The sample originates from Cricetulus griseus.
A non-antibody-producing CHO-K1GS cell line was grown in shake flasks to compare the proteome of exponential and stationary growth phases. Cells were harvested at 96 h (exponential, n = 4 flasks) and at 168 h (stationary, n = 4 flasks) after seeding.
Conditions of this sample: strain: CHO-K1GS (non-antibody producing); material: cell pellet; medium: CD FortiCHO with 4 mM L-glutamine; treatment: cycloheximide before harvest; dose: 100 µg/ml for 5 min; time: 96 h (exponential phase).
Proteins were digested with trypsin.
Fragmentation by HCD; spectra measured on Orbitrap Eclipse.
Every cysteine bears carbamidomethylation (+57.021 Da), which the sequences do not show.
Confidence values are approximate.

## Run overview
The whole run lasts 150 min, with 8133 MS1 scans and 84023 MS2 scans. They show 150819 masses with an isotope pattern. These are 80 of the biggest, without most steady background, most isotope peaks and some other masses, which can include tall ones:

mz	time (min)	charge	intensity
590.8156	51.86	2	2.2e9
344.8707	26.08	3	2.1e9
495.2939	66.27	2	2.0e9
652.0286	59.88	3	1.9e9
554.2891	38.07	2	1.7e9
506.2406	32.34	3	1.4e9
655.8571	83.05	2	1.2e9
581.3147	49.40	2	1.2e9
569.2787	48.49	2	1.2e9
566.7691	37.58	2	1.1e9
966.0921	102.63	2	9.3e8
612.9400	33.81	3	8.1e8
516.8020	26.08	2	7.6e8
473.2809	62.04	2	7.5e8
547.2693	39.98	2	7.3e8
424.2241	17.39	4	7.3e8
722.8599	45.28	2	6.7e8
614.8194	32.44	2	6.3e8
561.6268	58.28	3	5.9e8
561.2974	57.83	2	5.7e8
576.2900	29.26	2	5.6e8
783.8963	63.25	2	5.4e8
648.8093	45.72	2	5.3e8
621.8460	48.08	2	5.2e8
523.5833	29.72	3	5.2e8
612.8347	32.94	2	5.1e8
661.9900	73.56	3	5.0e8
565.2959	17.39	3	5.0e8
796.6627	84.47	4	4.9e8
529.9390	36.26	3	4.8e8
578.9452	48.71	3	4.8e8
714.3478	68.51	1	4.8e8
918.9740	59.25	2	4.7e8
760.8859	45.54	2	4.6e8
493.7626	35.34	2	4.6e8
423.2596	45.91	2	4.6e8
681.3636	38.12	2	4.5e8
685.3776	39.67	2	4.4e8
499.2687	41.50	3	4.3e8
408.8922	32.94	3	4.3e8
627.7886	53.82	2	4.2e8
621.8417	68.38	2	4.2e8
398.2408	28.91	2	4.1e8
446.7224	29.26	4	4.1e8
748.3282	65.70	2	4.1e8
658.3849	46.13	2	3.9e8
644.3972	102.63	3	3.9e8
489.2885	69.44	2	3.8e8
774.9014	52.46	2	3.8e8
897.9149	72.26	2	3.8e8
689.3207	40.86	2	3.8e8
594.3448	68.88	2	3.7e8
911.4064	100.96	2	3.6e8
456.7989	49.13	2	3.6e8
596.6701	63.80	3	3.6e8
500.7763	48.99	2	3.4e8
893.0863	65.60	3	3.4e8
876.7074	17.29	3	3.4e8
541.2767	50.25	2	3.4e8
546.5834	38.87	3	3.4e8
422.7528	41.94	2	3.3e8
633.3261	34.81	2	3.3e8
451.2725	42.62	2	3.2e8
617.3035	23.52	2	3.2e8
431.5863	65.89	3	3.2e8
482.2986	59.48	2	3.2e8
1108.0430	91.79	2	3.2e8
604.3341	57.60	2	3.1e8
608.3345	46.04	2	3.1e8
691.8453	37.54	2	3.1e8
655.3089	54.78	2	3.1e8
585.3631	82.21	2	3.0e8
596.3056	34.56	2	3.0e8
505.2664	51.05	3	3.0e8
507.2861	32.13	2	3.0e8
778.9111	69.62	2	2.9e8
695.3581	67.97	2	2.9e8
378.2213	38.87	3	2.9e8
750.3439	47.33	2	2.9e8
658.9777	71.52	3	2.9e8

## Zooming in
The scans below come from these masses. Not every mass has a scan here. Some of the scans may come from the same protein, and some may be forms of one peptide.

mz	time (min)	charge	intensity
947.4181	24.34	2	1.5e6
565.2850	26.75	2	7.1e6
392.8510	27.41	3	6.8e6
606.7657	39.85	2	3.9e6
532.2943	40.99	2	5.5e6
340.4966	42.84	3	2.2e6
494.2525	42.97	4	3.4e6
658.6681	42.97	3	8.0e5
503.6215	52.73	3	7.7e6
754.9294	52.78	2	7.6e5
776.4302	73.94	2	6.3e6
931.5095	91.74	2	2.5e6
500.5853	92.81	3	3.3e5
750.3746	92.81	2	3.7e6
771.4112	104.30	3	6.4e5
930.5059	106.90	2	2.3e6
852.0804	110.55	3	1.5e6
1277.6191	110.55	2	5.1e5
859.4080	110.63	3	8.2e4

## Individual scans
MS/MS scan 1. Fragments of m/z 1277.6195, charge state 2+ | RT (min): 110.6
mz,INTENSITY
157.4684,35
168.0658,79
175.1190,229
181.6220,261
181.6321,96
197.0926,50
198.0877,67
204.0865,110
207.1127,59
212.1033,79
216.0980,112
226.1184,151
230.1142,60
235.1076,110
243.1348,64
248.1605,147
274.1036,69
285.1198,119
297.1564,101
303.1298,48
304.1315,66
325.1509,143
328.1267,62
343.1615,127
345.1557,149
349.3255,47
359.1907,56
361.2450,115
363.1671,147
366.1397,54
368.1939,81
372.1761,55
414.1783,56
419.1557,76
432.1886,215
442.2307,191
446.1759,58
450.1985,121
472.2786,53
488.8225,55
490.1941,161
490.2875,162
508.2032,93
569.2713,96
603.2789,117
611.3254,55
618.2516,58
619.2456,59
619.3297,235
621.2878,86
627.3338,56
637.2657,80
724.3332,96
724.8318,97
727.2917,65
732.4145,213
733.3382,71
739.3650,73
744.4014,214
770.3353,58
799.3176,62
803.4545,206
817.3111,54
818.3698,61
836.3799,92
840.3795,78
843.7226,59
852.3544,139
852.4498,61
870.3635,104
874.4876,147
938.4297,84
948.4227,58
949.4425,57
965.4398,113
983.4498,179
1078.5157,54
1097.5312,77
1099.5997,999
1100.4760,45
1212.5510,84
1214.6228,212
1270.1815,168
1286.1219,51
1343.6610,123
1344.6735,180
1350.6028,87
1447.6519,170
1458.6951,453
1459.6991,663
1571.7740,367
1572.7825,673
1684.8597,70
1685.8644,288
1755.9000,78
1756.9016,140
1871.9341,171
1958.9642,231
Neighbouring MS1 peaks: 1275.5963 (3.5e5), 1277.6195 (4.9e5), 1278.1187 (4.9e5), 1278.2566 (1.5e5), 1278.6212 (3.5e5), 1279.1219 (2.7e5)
Assignment: FSQSFSDALIDEDPQAALEELTK (99%)
Protein: Protein SGT1 homolog (Sugt1, A0A8C2MWC2)
Peaks accounted for:
  248.1605 y2
  361.2450 y3
  490.2875 y4
  619.3297 y5
  732.4145 y6
  803.4545 y7
  874.4876 y8
  1099.5997 y10
  1214.6228 y11
  1343.6610 y12
  1458.6951 y13
  1571.7740 y14
  1684.8597 y15
  1755.9000 y16
  235.1076 b2
  363.1671 b3
  450.1985 b4
  870.3635 b8
  983.4498 b9
  472.2786 y4-18
  345.1557 b3-18
  432.1886 b4-18
  852.3544 b8-18
  965.4398 b9-18
  1078.5157 b10-18
  207.1127 a2
  274.1036 internal SDA
  285.1198 internal SQS-18
  297.1564 internal PQA
  303.1298 internal SQS
  368.1939 internal PQAA
  372.1761 internal LEE
  1344.6735 y12 isotope
  1459.6991 y13 isotope
  1572.7825 y14 isotope
  1756.9016 y16 isotope

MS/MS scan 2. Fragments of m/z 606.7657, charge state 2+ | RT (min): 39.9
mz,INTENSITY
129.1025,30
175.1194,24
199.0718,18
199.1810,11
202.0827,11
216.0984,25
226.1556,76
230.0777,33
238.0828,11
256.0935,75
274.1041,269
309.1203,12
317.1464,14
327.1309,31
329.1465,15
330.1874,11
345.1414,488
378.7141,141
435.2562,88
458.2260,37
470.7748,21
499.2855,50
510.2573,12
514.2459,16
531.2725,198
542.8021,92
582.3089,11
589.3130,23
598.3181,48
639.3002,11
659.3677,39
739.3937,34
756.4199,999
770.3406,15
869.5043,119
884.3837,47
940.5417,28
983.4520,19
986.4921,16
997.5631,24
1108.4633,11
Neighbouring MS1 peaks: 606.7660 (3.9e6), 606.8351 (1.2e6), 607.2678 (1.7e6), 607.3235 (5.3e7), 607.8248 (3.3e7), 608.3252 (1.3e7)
Assignment: NDVNMEFSEK (90%)
Protein: Protein SGT1 homolog (Sugt1, A0A8C2MWC2)
Peaks accounted for:
  510.2573 y4
  639.3002 y5
  770.3406 y6
  884.3837 y7
  983.4520 y8
  230.0777 b2
  329.1465 b3
  129.1025 y1-18
  202.0827 a2

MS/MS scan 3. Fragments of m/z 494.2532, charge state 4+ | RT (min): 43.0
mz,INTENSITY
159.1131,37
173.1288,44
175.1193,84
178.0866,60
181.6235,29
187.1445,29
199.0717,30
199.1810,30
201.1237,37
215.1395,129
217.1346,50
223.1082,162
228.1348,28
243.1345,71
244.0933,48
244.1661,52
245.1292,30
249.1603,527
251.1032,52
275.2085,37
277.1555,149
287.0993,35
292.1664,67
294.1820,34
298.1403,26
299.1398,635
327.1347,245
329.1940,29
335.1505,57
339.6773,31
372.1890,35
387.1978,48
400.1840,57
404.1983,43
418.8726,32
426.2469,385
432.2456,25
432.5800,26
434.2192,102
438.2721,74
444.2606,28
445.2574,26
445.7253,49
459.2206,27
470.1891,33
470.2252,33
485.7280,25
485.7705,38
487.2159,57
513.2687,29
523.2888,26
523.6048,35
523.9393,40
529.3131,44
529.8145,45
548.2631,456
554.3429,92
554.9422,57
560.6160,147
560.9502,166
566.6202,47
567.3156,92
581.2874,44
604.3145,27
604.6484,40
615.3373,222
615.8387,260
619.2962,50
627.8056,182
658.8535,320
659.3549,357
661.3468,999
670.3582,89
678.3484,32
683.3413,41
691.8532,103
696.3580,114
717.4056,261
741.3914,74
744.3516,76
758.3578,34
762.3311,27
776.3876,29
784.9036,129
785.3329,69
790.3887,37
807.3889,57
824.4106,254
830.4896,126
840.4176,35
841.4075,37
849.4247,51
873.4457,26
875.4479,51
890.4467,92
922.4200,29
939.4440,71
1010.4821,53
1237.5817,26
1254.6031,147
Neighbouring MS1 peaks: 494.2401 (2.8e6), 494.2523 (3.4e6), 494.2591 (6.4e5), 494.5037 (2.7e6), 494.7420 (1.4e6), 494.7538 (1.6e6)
Assignment: YLESVKPFANEEEYKK (99%)
Protein: Peroxisomal carnitine O-octanoyltransferase (H671_1g3423, A0A061ILJ9)
Peaks accounted for:
  275.2085 y2
  438.2721 y3
  567.3156 y4
  696.3580 y5
  939.4440 y7
  470.2252 y7^2+
  1010.4821 y8
  1254.6031 y10
  627.8056 y10^2+
  418.8726 y10^3+
  691.8532 y11^2+
  741.3914 y12^2+
  784.9036 y13^2+
  523.6048 y13^3+
  849.4247 y14^2+
  566.6202 y14^3+
  604.3145 y15^3+
  277.1555 b2
  678.3484 y5-18
  339.6773 y5-18^2+
  807.3889 y6-18
  404.1983 y6-18^2+
  922.4200 y7-17
  1237.5817 y10-17
  619.2962 y10-17^2+
  683.3413 y11-17^2+
  776.3876 y13-17^2+
  840.4176 y14-18^2+
  249.1603 a2
  444.2606 internal KPFA
  523.9393 y13^3+ isotope
  604.6484 y15^3+ isotope
Another precursor seems to contribute: YSGDNLIYKPPGR (3+, m/z 493.93): y1 175.1193, b2 251.1032, y3 329.1940, y4 426.2469, y5 554.3429, y6 717.4056, y7 830.4896

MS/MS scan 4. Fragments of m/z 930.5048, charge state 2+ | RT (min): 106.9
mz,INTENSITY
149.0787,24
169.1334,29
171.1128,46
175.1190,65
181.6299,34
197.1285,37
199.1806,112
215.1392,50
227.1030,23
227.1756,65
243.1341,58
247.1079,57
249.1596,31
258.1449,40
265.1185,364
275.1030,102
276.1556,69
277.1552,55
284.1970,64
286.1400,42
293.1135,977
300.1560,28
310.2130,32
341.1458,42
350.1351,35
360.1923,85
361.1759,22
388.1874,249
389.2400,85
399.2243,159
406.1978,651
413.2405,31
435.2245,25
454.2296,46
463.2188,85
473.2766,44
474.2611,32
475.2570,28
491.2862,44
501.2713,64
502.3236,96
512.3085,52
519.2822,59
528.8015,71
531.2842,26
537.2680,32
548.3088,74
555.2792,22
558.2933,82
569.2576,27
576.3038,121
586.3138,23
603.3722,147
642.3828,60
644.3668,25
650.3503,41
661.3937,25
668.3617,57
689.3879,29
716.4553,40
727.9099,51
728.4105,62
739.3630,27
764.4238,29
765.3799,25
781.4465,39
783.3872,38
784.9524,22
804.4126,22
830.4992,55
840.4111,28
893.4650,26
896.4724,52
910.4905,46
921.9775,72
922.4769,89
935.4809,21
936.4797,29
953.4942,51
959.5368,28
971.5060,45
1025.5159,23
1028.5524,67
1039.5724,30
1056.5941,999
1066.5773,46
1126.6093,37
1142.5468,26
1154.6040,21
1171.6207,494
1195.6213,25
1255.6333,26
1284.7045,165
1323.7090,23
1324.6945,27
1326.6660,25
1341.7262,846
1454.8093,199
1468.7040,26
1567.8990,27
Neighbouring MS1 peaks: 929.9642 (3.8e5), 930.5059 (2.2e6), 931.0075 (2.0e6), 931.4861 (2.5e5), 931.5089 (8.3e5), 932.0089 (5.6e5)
Assignment: EYLIGLDPENLTLLEK (99%)
Protein: Peroxisomal carnitine O-octanoyltransferase (H671_1g3423, A0A061ILJ9)
Peaks accounted for:
  276.1556 y2
  389.2400 y3
  502.3236 y4
  603.3722 y5
  716.4553 y6
  830.4992 y7
  959.5368 y8
  1056.5941 y9
  528.8015 y9^2+
  1171.6207 y10
  586.3138 y10^2+
  1284.7045 y11
  1341.7262 y12
  1454.8093 y13
  727.9099 y13^2+
  1567.8990 y14
  293.1135 b2
  406.1978 b3
  519.2822 b4
  576.3038 b5
  689.3879 b6
  804.4126 b7
  258.1449 y2-18
  1039.5724 y9-17
  1154.6040 y10-17
  1323.7090 y12-18
  1324.6945 y12-17
  275.1030 b2-18
  388.1874 b3-18
  501.2713 b4-18
  558.2933 b5-18
  265.1185 a2
  491.2862 a4
  548.3088 a5
  661.3937 a6
  171.1128 internal IG
  197.1285 internal LT-18
  199.1806 internal LI-28
  215.1392 internal LT
  227.1030 internal PE
  227.1756 internal LI
  243.1341 internal LE
  249.1596 internal YL-28
  277.1552 internal YL
  284.1970 internal LIG
  286.1400 internal GLD
  341.1458 internal PEN
  399.2243 internal IGLD
  454.2296 internal PENL
  555.2792 internal PENLT
  668.3617 internal PENLTL
  728.4105 y13^2+ isotope

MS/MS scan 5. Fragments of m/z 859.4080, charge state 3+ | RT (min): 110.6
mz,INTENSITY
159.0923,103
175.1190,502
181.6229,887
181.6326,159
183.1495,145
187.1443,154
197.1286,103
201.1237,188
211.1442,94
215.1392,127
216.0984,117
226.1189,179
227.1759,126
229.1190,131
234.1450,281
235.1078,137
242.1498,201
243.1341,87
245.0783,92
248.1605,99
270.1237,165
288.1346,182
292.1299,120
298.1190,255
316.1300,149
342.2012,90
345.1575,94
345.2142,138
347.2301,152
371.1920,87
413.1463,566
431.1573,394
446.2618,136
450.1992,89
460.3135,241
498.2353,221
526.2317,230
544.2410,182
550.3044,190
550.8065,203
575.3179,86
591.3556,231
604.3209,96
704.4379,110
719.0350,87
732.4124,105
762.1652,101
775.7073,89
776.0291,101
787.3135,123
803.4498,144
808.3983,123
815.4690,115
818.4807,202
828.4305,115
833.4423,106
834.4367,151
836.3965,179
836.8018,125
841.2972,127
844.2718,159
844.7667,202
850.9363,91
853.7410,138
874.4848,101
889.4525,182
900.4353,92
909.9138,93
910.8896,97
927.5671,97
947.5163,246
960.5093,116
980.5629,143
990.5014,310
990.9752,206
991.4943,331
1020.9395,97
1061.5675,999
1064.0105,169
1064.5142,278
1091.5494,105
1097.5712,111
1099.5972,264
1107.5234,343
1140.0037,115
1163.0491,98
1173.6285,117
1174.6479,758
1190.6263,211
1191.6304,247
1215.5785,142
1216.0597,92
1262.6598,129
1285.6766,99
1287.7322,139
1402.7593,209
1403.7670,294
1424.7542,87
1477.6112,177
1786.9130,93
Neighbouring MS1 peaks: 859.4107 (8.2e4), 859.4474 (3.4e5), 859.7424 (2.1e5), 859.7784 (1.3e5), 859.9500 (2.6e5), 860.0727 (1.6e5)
Assignment: FSQSFSDALIDEDPQAALEELTK, carrying a sodium ion in place of a proton (+21.982 Da) at an undetermined site (40%)
Protein: Protein SGT1 homolog (Sugt1, A0A8C2MWC2), if the peptide is right
Peaks accounted for:
  248.1605 y2
  732.4124 y6
  803.4498 y7
  874.4848 y8
  1099.5972 y10
  550.3044 y10^2+
  889.4525 y16^2+
  1064.0105 y19^2+
  1107.5234 y20^2+
  235.1078 b2
  450.1992 b4
  1477.6112 b13
  1163.0491 y21-17^2+
  345.1575 b3-18
  550.8065 y10^2+ isotope
  1064.5142 y19^2+ isotope

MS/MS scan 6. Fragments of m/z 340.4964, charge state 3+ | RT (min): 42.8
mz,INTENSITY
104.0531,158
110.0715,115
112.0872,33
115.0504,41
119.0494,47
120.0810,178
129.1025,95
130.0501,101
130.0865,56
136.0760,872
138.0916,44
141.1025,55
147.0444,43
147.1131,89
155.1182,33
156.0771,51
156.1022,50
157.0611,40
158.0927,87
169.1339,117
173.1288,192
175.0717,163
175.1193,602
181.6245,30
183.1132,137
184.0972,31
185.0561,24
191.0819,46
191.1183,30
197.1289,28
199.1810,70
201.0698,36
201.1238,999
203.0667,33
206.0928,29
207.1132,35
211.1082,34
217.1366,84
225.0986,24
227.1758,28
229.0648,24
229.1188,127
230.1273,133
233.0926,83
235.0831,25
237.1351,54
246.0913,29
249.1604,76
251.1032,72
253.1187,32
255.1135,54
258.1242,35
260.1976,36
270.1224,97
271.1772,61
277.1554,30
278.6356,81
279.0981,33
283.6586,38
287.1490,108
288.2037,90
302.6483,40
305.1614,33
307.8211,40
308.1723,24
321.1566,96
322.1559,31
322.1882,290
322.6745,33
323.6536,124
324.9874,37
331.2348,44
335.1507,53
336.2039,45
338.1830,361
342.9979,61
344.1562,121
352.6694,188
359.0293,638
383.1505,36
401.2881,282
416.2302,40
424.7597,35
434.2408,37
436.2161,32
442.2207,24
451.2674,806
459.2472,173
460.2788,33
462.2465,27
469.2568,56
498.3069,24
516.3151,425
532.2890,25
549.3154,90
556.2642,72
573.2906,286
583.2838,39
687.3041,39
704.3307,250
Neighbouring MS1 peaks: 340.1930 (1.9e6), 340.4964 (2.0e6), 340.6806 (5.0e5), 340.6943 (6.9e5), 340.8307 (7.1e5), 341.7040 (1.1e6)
Assignment: DSIMNHFR (99%)
Protein: Peroxisomal carnitine O-octanoyltransferase (H671_1g3423, A0A061ILJ9)
Peaks accounted for:
  175.1193 y1
  322.1882 y2
  459.2472 y3
  230.1273 y3^2+
  573.2906 y4
  287.1490 y4^2+
  704.3307 y5
  352.6694 y5^2+
  203.0667 b2
  158.0927 y1-17
  305.1614 y2-17
  442.2207 y3-17
  556.2642 y4-17
  278.6356 y4-17^2+
  687.3041 y5-17
  344.1562 y5-17^2+
  185.0561 b2-18
  175.0717 a2
  383.1505 internal MNH
  104.0531 M immonium
  110.0715 H immonium
  112.0872 R-17 immonium
  120.0810 F immonium

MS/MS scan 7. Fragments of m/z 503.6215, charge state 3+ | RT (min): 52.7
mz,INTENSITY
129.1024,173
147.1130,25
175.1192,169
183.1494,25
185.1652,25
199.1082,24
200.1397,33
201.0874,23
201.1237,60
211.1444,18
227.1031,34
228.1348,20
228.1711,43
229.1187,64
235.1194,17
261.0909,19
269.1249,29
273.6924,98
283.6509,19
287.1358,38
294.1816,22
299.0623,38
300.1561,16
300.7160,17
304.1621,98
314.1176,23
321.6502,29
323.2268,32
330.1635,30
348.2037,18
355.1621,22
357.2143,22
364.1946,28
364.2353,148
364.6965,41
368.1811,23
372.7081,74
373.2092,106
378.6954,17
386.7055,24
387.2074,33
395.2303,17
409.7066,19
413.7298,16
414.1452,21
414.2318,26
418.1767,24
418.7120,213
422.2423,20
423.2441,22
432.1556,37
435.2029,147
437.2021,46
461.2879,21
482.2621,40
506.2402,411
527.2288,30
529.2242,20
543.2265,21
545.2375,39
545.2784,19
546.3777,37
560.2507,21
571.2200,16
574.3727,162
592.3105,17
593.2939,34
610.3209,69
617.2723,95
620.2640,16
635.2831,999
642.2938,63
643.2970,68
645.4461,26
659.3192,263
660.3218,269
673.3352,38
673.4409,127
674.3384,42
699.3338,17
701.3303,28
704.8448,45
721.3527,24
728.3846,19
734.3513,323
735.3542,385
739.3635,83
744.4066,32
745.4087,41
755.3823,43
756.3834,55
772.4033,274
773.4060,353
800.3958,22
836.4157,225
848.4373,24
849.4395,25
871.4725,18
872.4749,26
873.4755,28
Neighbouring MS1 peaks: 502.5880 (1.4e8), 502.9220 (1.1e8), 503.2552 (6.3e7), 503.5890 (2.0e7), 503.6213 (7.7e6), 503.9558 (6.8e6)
Assignment: LLHPIVPEQSTFK (99%)
Protein: Protein SGT1 homolog (Sugt1, A0A8C2MWC2)
Peaks accounted for:
  147.1130 y1
  294.1816 y2
  395.2303 y3
  482.2621 y4
  610.3209 y5
  739.3635 y6
  836.4157 y7
  418.7120 y7^2+
  364.2353 b3
  461.2879 b4
  574.3727 b5
  673.4409 b6
  129.1024 y1-18
  592.3105 y5-18
  593.2939 y5-17
  721.3527 y6-18
  409.7066 y7-18^2+
  546.3777 a5
  645.4461 a6
Another precursor seems to contribute: VKEGMNIVEAMER (3+, m/z 502.59): y1 175.1192, b2 228.1711, y2 304.1621, b3 357.2143, y3 435.2029, y4 506.2402, b5 545.2784, y5 635.2831, b6 659.3192, y6 734.3513, b7 772.4033, b8 871.4725

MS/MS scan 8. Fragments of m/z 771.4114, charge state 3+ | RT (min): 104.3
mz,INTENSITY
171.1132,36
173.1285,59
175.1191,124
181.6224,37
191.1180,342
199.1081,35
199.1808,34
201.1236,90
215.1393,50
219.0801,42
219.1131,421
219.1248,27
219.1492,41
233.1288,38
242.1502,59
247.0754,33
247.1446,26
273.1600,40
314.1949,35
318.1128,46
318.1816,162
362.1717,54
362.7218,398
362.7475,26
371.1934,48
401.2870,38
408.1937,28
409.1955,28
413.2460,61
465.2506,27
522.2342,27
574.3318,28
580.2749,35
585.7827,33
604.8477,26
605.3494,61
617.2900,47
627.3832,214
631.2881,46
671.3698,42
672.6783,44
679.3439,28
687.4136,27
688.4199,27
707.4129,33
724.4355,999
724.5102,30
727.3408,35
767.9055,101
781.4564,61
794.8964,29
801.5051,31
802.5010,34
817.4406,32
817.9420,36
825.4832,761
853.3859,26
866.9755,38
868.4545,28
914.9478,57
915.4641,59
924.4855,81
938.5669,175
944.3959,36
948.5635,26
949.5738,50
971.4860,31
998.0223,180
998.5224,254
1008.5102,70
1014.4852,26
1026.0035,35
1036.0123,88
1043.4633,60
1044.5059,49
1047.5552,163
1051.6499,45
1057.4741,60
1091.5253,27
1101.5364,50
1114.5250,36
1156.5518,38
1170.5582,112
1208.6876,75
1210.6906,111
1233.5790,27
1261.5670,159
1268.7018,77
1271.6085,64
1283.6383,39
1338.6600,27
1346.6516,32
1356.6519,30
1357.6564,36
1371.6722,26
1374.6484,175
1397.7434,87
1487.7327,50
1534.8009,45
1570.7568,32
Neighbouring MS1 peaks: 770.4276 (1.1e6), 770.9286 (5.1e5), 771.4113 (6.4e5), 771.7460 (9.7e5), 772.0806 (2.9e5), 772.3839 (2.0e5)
Assignment: AFVFDVVHEGCLITPPELLR (99%)
Protein: Peroxisomal carnitine O-octanoyltransferase (H671_1g3423, A0A061ILJ9)
Peaks accounted for:
  175.1191 y1
  401.2870 y3
  627.3832 y5
  314.1949 y5^2+
  724.4355 y6
  362.7218 y6^2+
  825.4832 y7
  413.2460 y7^2+
  938.5669 y8
  1051.6499 y9
  1268.7018 y11
  1397.7434 y12
  1534.8009 y13
  767.9055 y13^2+
  817.4406 y14^2+
  866.9755 y15^2+
  924.4855 y16^2+
  998.0223 y17^2+
  1047.5552 y18^2+
  219.1131 b2
  318.1816 b3
  465.2506 b4
  580.2749 b5
  679.3439 b6
  915.4641 b8
  1044.5059 b9
  1101.5364 b10
  1261.5670 b11
  631.2881 b11^2+
  1374.6484 b12
  1487.7327 b13
  794.8964 b14^2+
  707.4129 y6-17
  1356.6519 b12-18
  191.1180 a2
  1233.5790 a11
  1346.6516 a12
  171.1132 internal TP-28
  199.1081 internal TP
  215.1393 internal IT
  219.1492 internal FV-28
  247.1446 internal FV
  362.1717 internal VFD
  817.9420 y14^2+ isotope
  998.5224 y17^2+ isotope
  1357.6564 b12-18 isotope

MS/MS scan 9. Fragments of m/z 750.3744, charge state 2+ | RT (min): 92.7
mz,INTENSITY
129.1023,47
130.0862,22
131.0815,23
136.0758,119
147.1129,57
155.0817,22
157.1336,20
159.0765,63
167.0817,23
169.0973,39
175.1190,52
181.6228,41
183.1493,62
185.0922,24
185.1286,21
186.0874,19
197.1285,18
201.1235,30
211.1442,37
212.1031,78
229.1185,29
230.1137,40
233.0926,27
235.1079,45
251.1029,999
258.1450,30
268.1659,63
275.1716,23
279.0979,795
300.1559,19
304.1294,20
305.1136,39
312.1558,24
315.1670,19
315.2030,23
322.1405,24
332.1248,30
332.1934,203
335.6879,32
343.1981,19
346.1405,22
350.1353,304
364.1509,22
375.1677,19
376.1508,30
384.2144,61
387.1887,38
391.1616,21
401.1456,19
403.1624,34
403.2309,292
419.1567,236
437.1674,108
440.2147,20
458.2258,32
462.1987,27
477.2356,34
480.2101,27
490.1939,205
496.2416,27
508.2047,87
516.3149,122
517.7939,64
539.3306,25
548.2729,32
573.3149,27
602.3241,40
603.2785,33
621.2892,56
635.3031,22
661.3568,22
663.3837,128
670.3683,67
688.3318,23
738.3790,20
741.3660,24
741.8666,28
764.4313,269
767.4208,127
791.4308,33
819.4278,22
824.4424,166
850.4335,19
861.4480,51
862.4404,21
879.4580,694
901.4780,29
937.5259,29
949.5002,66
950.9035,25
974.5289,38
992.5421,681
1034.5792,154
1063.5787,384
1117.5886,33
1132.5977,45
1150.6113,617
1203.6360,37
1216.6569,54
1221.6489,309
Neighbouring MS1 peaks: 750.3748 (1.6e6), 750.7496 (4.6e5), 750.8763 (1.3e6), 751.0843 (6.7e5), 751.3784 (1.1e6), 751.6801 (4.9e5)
Assignment: DYASALDTFIAGQK (99%)
Protein: Protein SGT1 homolog (Sugt1, A0A8C2MWC2)
Peaks accounted for:
  147.1129 y1
  275.1716 y2
  332.1934 y3
  403.2309 y4
  516.3149 y5
  663.3837 y6
  764.4313 y7
  879.4580 y8
  992.5421 y9
  1063.5787 y10
  1150.6113 y11
  1221.6489 y12
  279.0979 b2
  350.1353 b3
  437.1674 b4
  508.2047 b5
  621.2892 b6
  129.1023 y1-18
  130.0862 y1-17
  258.1450 y2-17
  315.1670 y3-17
  861.4480 y8-18
  974.5289 y9-18
  1132.5977 y11-18
  1203.6360 y12-18
  602.3241 y12-18^2+
  332.1248 b3-18
  419.1567 b4-18
  490.1939 b5-18
  603.2785 b6-18
  251.1029 a2
  322.1405 a3
  480.2101 a5
  741.3660 prec-18^2+
  741.8666 prec-17^2+
  157.1336 internal AL-28
  185.1286 internal AL
  186.0874 internal GQ
  201.1235 internal LD-28
  212.1031 internal ASA-18
  229.1185 internal LD
  230.1137 internal ASA
  235.1079 internal YA
  300.1559 internal ALD
  343.1981 internal ASAL
  346.1405 internal DTF-18
  364.1509 internal DTF
  387.1887 internal SALD
  477.2356 internal LDTF
  136.0758 Y immonium
Another precursor seems to contribute: ASPSPVDPVVPAVPIGPPPPGFR (3+, m/z 750.75): b2 159.0765, y1 175.1190, b5 440.2147, y5 573.3149, y6 670.3683, y7 767.4208, y8 824.4424, b9 850.4335, y9 937.5259, b10 949.5002, y10 1034.5792, b12 1117.5886, b13 1216.6569

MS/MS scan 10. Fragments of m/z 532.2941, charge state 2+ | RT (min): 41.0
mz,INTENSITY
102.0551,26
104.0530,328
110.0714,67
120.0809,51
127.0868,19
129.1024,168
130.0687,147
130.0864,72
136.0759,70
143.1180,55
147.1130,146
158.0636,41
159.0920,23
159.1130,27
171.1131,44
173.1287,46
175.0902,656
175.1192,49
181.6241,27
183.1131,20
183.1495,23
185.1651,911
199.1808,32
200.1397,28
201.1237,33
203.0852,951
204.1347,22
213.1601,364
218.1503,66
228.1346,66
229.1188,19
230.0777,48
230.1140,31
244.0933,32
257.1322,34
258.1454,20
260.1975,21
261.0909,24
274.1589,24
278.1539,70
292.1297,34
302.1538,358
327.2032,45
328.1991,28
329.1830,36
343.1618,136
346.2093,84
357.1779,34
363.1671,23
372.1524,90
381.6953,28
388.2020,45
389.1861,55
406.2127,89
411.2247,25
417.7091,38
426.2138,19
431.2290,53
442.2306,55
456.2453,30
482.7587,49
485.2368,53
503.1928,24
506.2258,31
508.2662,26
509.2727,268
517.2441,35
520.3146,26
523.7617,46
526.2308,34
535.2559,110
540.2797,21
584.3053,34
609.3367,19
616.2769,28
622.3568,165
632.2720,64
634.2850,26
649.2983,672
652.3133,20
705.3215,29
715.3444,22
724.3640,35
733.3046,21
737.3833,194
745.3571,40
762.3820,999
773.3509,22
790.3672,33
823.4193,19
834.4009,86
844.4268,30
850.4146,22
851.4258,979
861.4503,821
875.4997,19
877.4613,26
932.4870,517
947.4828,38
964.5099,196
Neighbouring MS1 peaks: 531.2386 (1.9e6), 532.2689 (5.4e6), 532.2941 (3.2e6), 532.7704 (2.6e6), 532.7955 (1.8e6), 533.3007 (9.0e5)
Assignment: VLNDIYQAK (99%)
Protein: Peroxisomal carnitine O-octanoyltransferase (H671_1g3423, A0A061ILJ9)
Peaks accounted for:
  147.1130 y1
  218.1503 y2
  346.2093 y3
  509.2727 y4
  622.3568 y5
  737.3833 y6
  851.4258 y7
  426.2138 y7^2+
  964.5099 y8
  482.7587 y8^2+
  213.1601 b2
  327.2032 b3
  442.2306 b4
  129.1024 y1-18
  130.0864 y1-17
  200.1397 y2-18
  201.1237 y2-17
  328.1991 y3-18
  329.1830 y3-17
  834.4009 y7-17
  947.4828 y8-17
  185.1651 a2
  343.1618 internal LND
  363.1671 internal YQA
  456.2453 internal LNDI
  506.2258 internal NDIY
  136.0759 Y immonium
Another precursor seems to contribute: MAVLNEQMK (2+, m/z 532.27): b2 203.0852, y2 278.1539, b3 302.1538, y3 406.2127, y4 535.2559, y5 649.2983, y6 762.3820, y7 861.4503, y8 932.4870

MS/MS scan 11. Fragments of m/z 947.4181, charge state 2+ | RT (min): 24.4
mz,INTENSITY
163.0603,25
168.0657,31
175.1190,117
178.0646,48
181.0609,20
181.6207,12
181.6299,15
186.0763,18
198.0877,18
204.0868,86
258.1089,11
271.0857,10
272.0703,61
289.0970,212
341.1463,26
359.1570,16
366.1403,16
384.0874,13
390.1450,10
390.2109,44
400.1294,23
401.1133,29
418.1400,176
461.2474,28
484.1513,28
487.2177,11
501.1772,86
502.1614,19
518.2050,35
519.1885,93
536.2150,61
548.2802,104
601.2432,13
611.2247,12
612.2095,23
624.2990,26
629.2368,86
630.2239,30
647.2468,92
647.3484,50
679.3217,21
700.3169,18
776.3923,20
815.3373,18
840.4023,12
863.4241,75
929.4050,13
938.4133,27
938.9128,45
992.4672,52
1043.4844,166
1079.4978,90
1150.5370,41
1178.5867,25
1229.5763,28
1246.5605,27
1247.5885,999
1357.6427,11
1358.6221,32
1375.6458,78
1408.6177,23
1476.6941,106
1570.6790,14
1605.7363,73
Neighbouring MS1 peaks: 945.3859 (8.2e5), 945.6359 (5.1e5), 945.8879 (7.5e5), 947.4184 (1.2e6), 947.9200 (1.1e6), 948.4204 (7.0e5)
Assignment: CQETQPASESEVSASQR (99%)
Protein: Protein SGT1 homolog (Sugt1, A0A8C2MWC2)
Peaks accounted for:
  175.1190 y1
  390.2109 y3
  461.2474 y4
  548.2802 y5
  647.3484 y6
  776.3923 y7
  863.4241 y8
  992.4672 y9
  1079.4978 y10
  1150.5370 y11
  1247.5885 y12
  624.2990 y12^2+
  1375.6458 y13
  1476.6941 y14
  1605.7363 y15
  289.0970 b2
  418.1400 b3
  519.1885 b4
  647.2468 b5
  815.3373 b7
  1229.5763 y12-18
  1357.6427 y13-18
  1358.6221 y13-17
  679.3217 y13-18^2+
  271.0857 b2-18
  272.0703 b2-17
  400.1294 b3-18
  401.1133 b3-17
  501.1772 b4-18
  502.1614 b4-17
  629.2368 b5-18
  630.2239 b5-17
  390.1450 a3
  938.4133 prec-18^2+
  938.9128 prec-17^2+
  258.1089 internal QE
  341.1463 internal QET-18
  359.1570 internal QET
  487.2177 internal QETQ
  601.2432 internal PASESE

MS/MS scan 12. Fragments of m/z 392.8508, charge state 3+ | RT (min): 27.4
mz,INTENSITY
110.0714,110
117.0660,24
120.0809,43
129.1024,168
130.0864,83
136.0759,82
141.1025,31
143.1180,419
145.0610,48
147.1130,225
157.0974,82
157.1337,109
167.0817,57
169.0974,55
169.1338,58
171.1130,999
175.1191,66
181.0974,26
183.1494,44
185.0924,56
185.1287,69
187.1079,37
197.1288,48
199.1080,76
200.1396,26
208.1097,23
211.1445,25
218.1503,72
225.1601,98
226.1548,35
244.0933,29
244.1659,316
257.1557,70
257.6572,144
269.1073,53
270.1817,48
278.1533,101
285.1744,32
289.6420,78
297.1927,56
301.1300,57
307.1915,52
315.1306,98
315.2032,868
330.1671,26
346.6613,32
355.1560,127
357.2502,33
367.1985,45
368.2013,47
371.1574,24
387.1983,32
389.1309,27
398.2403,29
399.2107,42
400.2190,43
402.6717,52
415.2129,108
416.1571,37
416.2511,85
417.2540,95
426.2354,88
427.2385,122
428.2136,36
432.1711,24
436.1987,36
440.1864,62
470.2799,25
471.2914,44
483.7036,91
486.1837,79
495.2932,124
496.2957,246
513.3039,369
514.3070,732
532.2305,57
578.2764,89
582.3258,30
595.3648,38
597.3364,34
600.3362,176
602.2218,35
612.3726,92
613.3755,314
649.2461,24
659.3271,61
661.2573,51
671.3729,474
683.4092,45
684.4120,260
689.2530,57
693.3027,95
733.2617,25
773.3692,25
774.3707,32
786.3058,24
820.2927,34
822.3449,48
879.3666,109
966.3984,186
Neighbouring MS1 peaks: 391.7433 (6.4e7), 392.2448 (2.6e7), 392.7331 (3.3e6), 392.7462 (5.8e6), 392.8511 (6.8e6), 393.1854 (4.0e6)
Assignment: LPSGEDYHMK (99%)
Protein: Protein SGT1 homolog (Sugt1, A0A8C2MWC2)
Peaks accounted for:
  147.1130 y1
  278.1533 y2
  415.2129 y3
  208.1097 y3^2+
  578.2764 y4
  289.6420 y4^2+
  693.3027 y5
  822.3449 y6
  879.3666 y7
  440.1864 y7^2+
  966.3984 y8
  483.7036 y8^2+
  532.2305 y9^2+
  355.1560 y9^3+
  211.1445 b2
  129.1024 y1-18
  130.0864 y1-17
  402.6717 y6-18^2+
  183.1494 a2
  270.1817 a3
  110.0714 H immonium
  136.0759 Y immonium
Another precursor seems to contribute: VAVPTPAK (2+, m/z 391.74): b2 171.1130, y2 218.1503, y3 315.2032, y4 416.2511, y5 513.3039, y6 612.3726, y7 683.4092

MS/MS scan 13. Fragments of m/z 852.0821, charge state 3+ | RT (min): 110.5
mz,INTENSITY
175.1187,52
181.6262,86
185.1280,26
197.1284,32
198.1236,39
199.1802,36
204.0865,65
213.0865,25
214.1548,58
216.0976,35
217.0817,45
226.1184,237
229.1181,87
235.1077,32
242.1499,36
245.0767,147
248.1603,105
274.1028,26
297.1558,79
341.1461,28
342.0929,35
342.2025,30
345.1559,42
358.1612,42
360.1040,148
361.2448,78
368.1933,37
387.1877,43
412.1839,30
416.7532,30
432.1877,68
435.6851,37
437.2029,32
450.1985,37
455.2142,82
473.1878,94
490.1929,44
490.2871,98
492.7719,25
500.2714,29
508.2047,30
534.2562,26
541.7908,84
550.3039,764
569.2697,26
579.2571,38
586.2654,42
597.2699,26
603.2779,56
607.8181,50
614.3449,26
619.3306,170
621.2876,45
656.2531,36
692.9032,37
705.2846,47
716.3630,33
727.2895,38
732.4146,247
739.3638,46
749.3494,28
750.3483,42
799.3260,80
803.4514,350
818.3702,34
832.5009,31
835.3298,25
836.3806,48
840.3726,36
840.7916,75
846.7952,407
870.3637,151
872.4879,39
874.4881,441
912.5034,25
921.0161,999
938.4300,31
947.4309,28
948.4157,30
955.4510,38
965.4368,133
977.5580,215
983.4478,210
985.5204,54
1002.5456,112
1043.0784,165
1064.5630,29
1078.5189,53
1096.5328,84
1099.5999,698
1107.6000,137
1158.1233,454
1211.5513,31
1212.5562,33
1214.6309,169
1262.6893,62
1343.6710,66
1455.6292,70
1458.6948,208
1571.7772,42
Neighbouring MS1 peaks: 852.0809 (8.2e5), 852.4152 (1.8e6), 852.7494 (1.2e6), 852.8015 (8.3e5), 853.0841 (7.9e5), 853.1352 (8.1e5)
Same neutral mass as scan 1, at another charge and at about the same time. Shared peaks include scan 1's y6, y7, y8, y10, y11, y12, y13 and y14.
Assignment: FSQSFSDALIDEDPQAALEELTK (99%)
Protein: Protein SGT1 homolog (Sugt1, A0A8C2MWC2)
Peaks accounted for:
  248.1603 y2
  361.2448 y3
  490.2871 y4
  619.3306 y5
  732.4146 y6
  803.4514 y7
  874.4881 y8
  1002.5456 y9
  1099.5999 y10
  550.3039 y10^2+
  1214.6309 y11
  607.8181 y11^2+
  1343.6710 y12
  1458.6948 y13
  1571.7772 y14
  235.1077 b2
  450.1985 b4
  597.2699 b5
  799.3260 b7
  870.3637 b8
  983.4478 b9
  1096.5328 b10
  1211.5513 b11
  1455.6292 b13
  985.5204 y9-17
  492.7719 y9-18^2+
  541.7908 y10-17^2+
  345.1559 b3-18
  432.1877 b4-18
  579.2571 b5-18
  965.4368 b9-18
  1078.5189 b10-18
  569.2697 a5
  955.4510 a9
  185.1280 internal AL
  198.1236 internal PQ-28
  213.0865 internal DP
  216.0976 internal SQ
  217.0817 internal DE-28
  226.1184 internal PQ
  229.1181 internal ID
  245.0767 internal DE
  274.1028 internal SDA
  297.1558 internal PQA
  341.1461 internal DPQ
  342.0929 internal DED-18
  342.2025 internal LID
  358.1612 internal IDE
  360.1040 internal DED
  368.1933 internal PQAA
  387.1877 internal SDAL
  412.1839 internal DPQA
  473.1878 internal IDED
  1212.5562 b11 isotope

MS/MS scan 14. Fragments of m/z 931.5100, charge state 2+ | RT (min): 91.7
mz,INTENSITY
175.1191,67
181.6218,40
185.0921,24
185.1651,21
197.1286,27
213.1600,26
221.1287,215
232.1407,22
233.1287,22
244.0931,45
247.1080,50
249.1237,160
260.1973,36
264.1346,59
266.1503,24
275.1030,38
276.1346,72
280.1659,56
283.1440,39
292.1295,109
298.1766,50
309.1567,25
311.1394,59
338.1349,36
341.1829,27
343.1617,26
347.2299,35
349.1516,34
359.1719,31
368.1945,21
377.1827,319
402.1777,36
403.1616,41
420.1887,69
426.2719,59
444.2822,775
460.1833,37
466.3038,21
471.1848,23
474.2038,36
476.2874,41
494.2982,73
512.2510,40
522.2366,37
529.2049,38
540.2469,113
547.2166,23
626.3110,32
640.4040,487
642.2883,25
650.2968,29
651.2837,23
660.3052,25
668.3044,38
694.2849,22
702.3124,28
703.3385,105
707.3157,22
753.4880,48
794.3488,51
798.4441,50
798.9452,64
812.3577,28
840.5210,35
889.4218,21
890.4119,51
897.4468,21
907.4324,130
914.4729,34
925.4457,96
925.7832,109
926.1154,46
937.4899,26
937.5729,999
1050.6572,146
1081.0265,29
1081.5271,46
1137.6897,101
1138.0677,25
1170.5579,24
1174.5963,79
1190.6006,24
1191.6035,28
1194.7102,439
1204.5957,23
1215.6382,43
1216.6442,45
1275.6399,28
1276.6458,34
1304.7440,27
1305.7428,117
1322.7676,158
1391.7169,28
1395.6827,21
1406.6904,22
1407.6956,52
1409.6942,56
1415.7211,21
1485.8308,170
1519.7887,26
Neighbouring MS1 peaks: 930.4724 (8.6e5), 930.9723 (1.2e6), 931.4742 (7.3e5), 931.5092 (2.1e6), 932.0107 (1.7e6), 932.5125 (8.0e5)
Assignment: TFQYQGSLPSLPVPSLK (99%)
Protein: Peroxisomal carnitine O-octanoyltransferase (H671_1g3423, A0A061ILJ9)
Peaks accounted for:
  260.1973 y2
  347.2299 y3
  444.2822 y4
  640.4040 y6
  753.4880 y7
  840.5210 y8
  937.5729 y9
  1050.6572 y10
  1137.6897 y11
  1194.7102 y12
  1322.7676 y13
  1485.8308 y14
  249.1237 b2
  377.1827 b3
  540.2469 b4
  668.3044 b5
  812.3577 b7
  925.4457 b8
  426.2719 y4-18
  1305.7428 y13-17
  798.4441 y15-18^2+
  359.1719 b3-18
  522.2366 b4-18
  650.2968 b5-18
  651.2837 b5-17
  707.3157 b6-18
  794.3488 b7-18
  907.4324 b8-18
  1204.5957 b11-18
  221.1287 a2
  512.2510 a4
  897.4468 a8
  185.0921 internal PS
  197.1286 internal PV
  264.1346 internal QY-28
  276.1346 internal FQ
  280.1659 internal SLP-18
  292.1295 internal QY
  298.1766 internal SLP
  349.1516 internal YQG
  420.1887 internal QYQ
  494.2982 internal PSLPV
  798.9452 y15-18^2+ isotope

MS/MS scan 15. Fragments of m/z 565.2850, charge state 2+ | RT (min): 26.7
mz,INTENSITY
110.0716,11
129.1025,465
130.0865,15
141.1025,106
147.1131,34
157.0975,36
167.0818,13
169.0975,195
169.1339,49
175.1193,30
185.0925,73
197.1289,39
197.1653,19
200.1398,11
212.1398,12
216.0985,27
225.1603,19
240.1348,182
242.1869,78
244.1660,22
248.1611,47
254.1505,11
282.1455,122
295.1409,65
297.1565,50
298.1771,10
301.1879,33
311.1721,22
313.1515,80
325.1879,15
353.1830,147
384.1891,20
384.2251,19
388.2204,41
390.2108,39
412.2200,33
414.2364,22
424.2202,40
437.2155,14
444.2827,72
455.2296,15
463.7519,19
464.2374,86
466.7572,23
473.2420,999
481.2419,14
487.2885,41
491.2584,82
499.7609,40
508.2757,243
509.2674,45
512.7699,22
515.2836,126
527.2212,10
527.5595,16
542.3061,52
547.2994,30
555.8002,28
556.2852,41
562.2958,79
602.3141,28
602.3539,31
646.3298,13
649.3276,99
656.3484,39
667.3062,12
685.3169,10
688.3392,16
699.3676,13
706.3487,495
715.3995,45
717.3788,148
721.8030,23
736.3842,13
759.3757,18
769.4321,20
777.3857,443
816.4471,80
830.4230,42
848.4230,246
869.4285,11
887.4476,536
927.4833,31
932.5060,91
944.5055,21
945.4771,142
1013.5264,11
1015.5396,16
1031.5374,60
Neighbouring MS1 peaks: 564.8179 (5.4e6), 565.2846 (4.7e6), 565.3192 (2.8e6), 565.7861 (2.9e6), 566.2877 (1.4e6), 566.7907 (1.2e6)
Assignment: [+42.0106]-AAPAAGSATSQR (99%)
Protein: Protein SGT1 homolog (Sugt1, A0A8C2MWC2)
Peaks accounted for:
  175.1193 y1
  390.2108 y3
  491.2584 y4
  562.2958 y5
  649.3276 y6
  706.3487 y7
  777.3857 y8
  848.4230 y9
  945.4771 y10
  473.2420 y10^2+
  185.0925 b2
  282.1455 b3
  353.1830 b4
  424.2202 b5
  481.2419 b6
  688.3392 y7-18
  759.3757 y8-18
  464.2374 y10-18^2+
  499.7609 y11-18^2+
  167.0818 b2-18
  157.0975 a2
  254.1505 a3
  325.1879 a4
  556.2852 prec-18^2+
  141.1025 internal AP-28
  169.0975 internal AP
  216.0985 internal SQ
  240.1348 internal APA
  297.1565 internal PAAG
  311.1721 internal APAA
  384.1891 internal PAAGS
  455.2296 internal PAAGSA

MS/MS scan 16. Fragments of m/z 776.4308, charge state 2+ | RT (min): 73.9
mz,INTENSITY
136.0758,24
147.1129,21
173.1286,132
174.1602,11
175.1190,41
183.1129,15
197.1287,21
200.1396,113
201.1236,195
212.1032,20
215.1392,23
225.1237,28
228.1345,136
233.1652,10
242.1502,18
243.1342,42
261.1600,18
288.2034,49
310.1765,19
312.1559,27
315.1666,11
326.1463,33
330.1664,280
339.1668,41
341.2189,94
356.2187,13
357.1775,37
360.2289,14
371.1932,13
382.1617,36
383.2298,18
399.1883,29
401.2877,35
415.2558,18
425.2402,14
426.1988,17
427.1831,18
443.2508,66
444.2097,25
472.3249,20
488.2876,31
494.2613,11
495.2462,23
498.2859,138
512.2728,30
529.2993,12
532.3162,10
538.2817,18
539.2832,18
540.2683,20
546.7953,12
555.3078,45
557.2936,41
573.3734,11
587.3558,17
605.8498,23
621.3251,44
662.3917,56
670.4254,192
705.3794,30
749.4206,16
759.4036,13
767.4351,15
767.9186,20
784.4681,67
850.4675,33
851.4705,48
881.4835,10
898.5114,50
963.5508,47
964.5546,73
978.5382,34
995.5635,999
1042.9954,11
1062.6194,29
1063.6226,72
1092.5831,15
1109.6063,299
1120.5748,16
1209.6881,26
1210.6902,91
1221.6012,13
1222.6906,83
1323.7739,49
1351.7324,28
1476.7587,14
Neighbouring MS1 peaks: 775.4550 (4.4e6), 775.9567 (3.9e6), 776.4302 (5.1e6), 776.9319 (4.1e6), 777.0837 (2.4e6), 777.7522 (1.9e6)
Assignment: SLELNPNNPTAILR (99%)
Protein: Protein SGT1 homolog (Sugt1, A0A8C2MWC2)
Peaks accounted for:
  175.1190 y1
  288.2034 y2
  401.2877 y3
  472.3249 y4
  573.3734 y5
  670.4254 y6
  784.4681 y7
  898.5114 y8
  995.5635 y9
  498.2859 y9^2+
  1109.6063 y10
  555.3078 y10^2+
  1222.6906 y11
  1351.7324 y12
  201.1236 b2
  330.1664 b3
  443.2508 b4
  557.2936 b5
  881.4835 y8-17
  978.5382 y9-17
  1092.5831 y10-17
  546.7953 y10-17^2+
  183.1129 b2-18
  312.1559 b3-18
  425.2402 b4-18
  539.2832 b5-18
  540.2683 b5-17
  173.1286 a2
  415.2558 a4
  529.2993 a5
  767.9186 prec-17^2+
  212.1032 internal NP
  215.1392 internal LE-28
  225.1237 internal LE-18
  243.1342 internal LE
  326.1463 internal NPN
  339.1668 internal ELN-18
  356.2187 internal LEL
  357.1775 internal ELN
  383.2298 internal PTAI
Another precursor seems to contribute: NILFVITKPDVYK (2+, m/z 775.45): y1 147.1129, b2 228.1345, y2 310.1765, b3 341.2189, b4 488.2876, b5 587.3558, y5 621.3251, y6 749.4206, y7 850.4675, y8 963.5508, y9 1062.6194, y10 1209.6881

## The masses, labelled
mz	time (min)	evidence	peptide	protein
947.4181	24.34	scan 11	CQETQPASESEVSASQR	Sugt1
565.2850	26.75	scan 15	[+42.0106]-AAPAAGSATSQR	Sugt1
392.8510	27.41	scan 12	LPSGEDYHMK	Sugt1
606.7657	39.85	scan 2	NDVNMEFSEK	Sugt1
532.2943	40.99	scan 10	VLNDIYQAK	Peroxisomal carnitine O-octanoyltransferase (A0A061ILJ9)
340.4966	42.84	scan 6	DSIMNHFR	Peroxisomal carnitine O-octanoyltransferase (A0A061ILJ9)
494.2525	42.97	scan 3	YLESVKPFANEEEYKK	Peroxisomal carnitine O-octanoyltransferase (A0A061ILJ9)
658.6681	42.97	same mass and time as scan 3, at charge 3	YLESVKPFANEEEYKK	Peroxisomal carnitine O-octanoyltransferase (A0A061ILJ9)
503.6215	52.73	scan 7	LLHPIVPEQSTFK	Sugt1
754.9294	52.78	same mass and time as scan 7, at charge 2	LLHPIVPEQSTFK	Sugt1
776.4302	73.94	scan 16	SLELNPNNPTAILR	Sugt1
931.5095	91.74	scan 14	TFQYQGSLPSLPVPSLK	Peroxisomal carnitine O-octanoyltransferase (A0A061ILJ9)
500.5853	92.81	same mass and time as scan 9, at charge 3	DYASALDTFIAGQK	Sugt1
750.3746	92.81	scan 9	DYASALDTFIAGQK	Sugt1
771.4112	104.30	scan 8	AFVFDVVHEGCLITPPELLR	Peroxisomal carnitine O-octanoyltransferase (A0A061ILJ9)
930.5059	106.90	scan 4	EYLIGLDPENLTLLEK	Peroxisomal carnitine O-octanoyltransferase (A0A061ILJ9)
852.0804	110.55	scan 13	FSQSFSDALIDEDPQAALEELTK	Sugt1
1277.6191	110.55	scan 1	FSQSFSDALIDEDPQAALEELTK	Sugt1
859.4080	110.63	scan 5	FSQSFSDALIDEDPQAALEELTK with a sodium ion in place of a proton (+21.982 Da) (unlocalised) (only a guess)	Sugt1, if the peptide is right

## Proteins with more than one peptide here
- Scans 1, 2, 7, 9, 11, 12, 13, 15 and 16: 8 peptides of Protein SGT1 homolog (Sugt1, A0A8C2MWC2). These scans cover residues 2-36, 71-84, 94-107, 122-138, 166-175, 183-192 and 195-207 of its 336 residues. Scan 5 may belong here too.
- Scans 3, 4, 6, 8, 10 and 14: 6 peptides of Peroxisomal carnitine O-octanoyltransferase (H671_1g3423, A0A061ILJ9). These scans cover residues 143-159, 165-180, 304-311, 330-349, 383-398 and 478-486 of its 714 residues.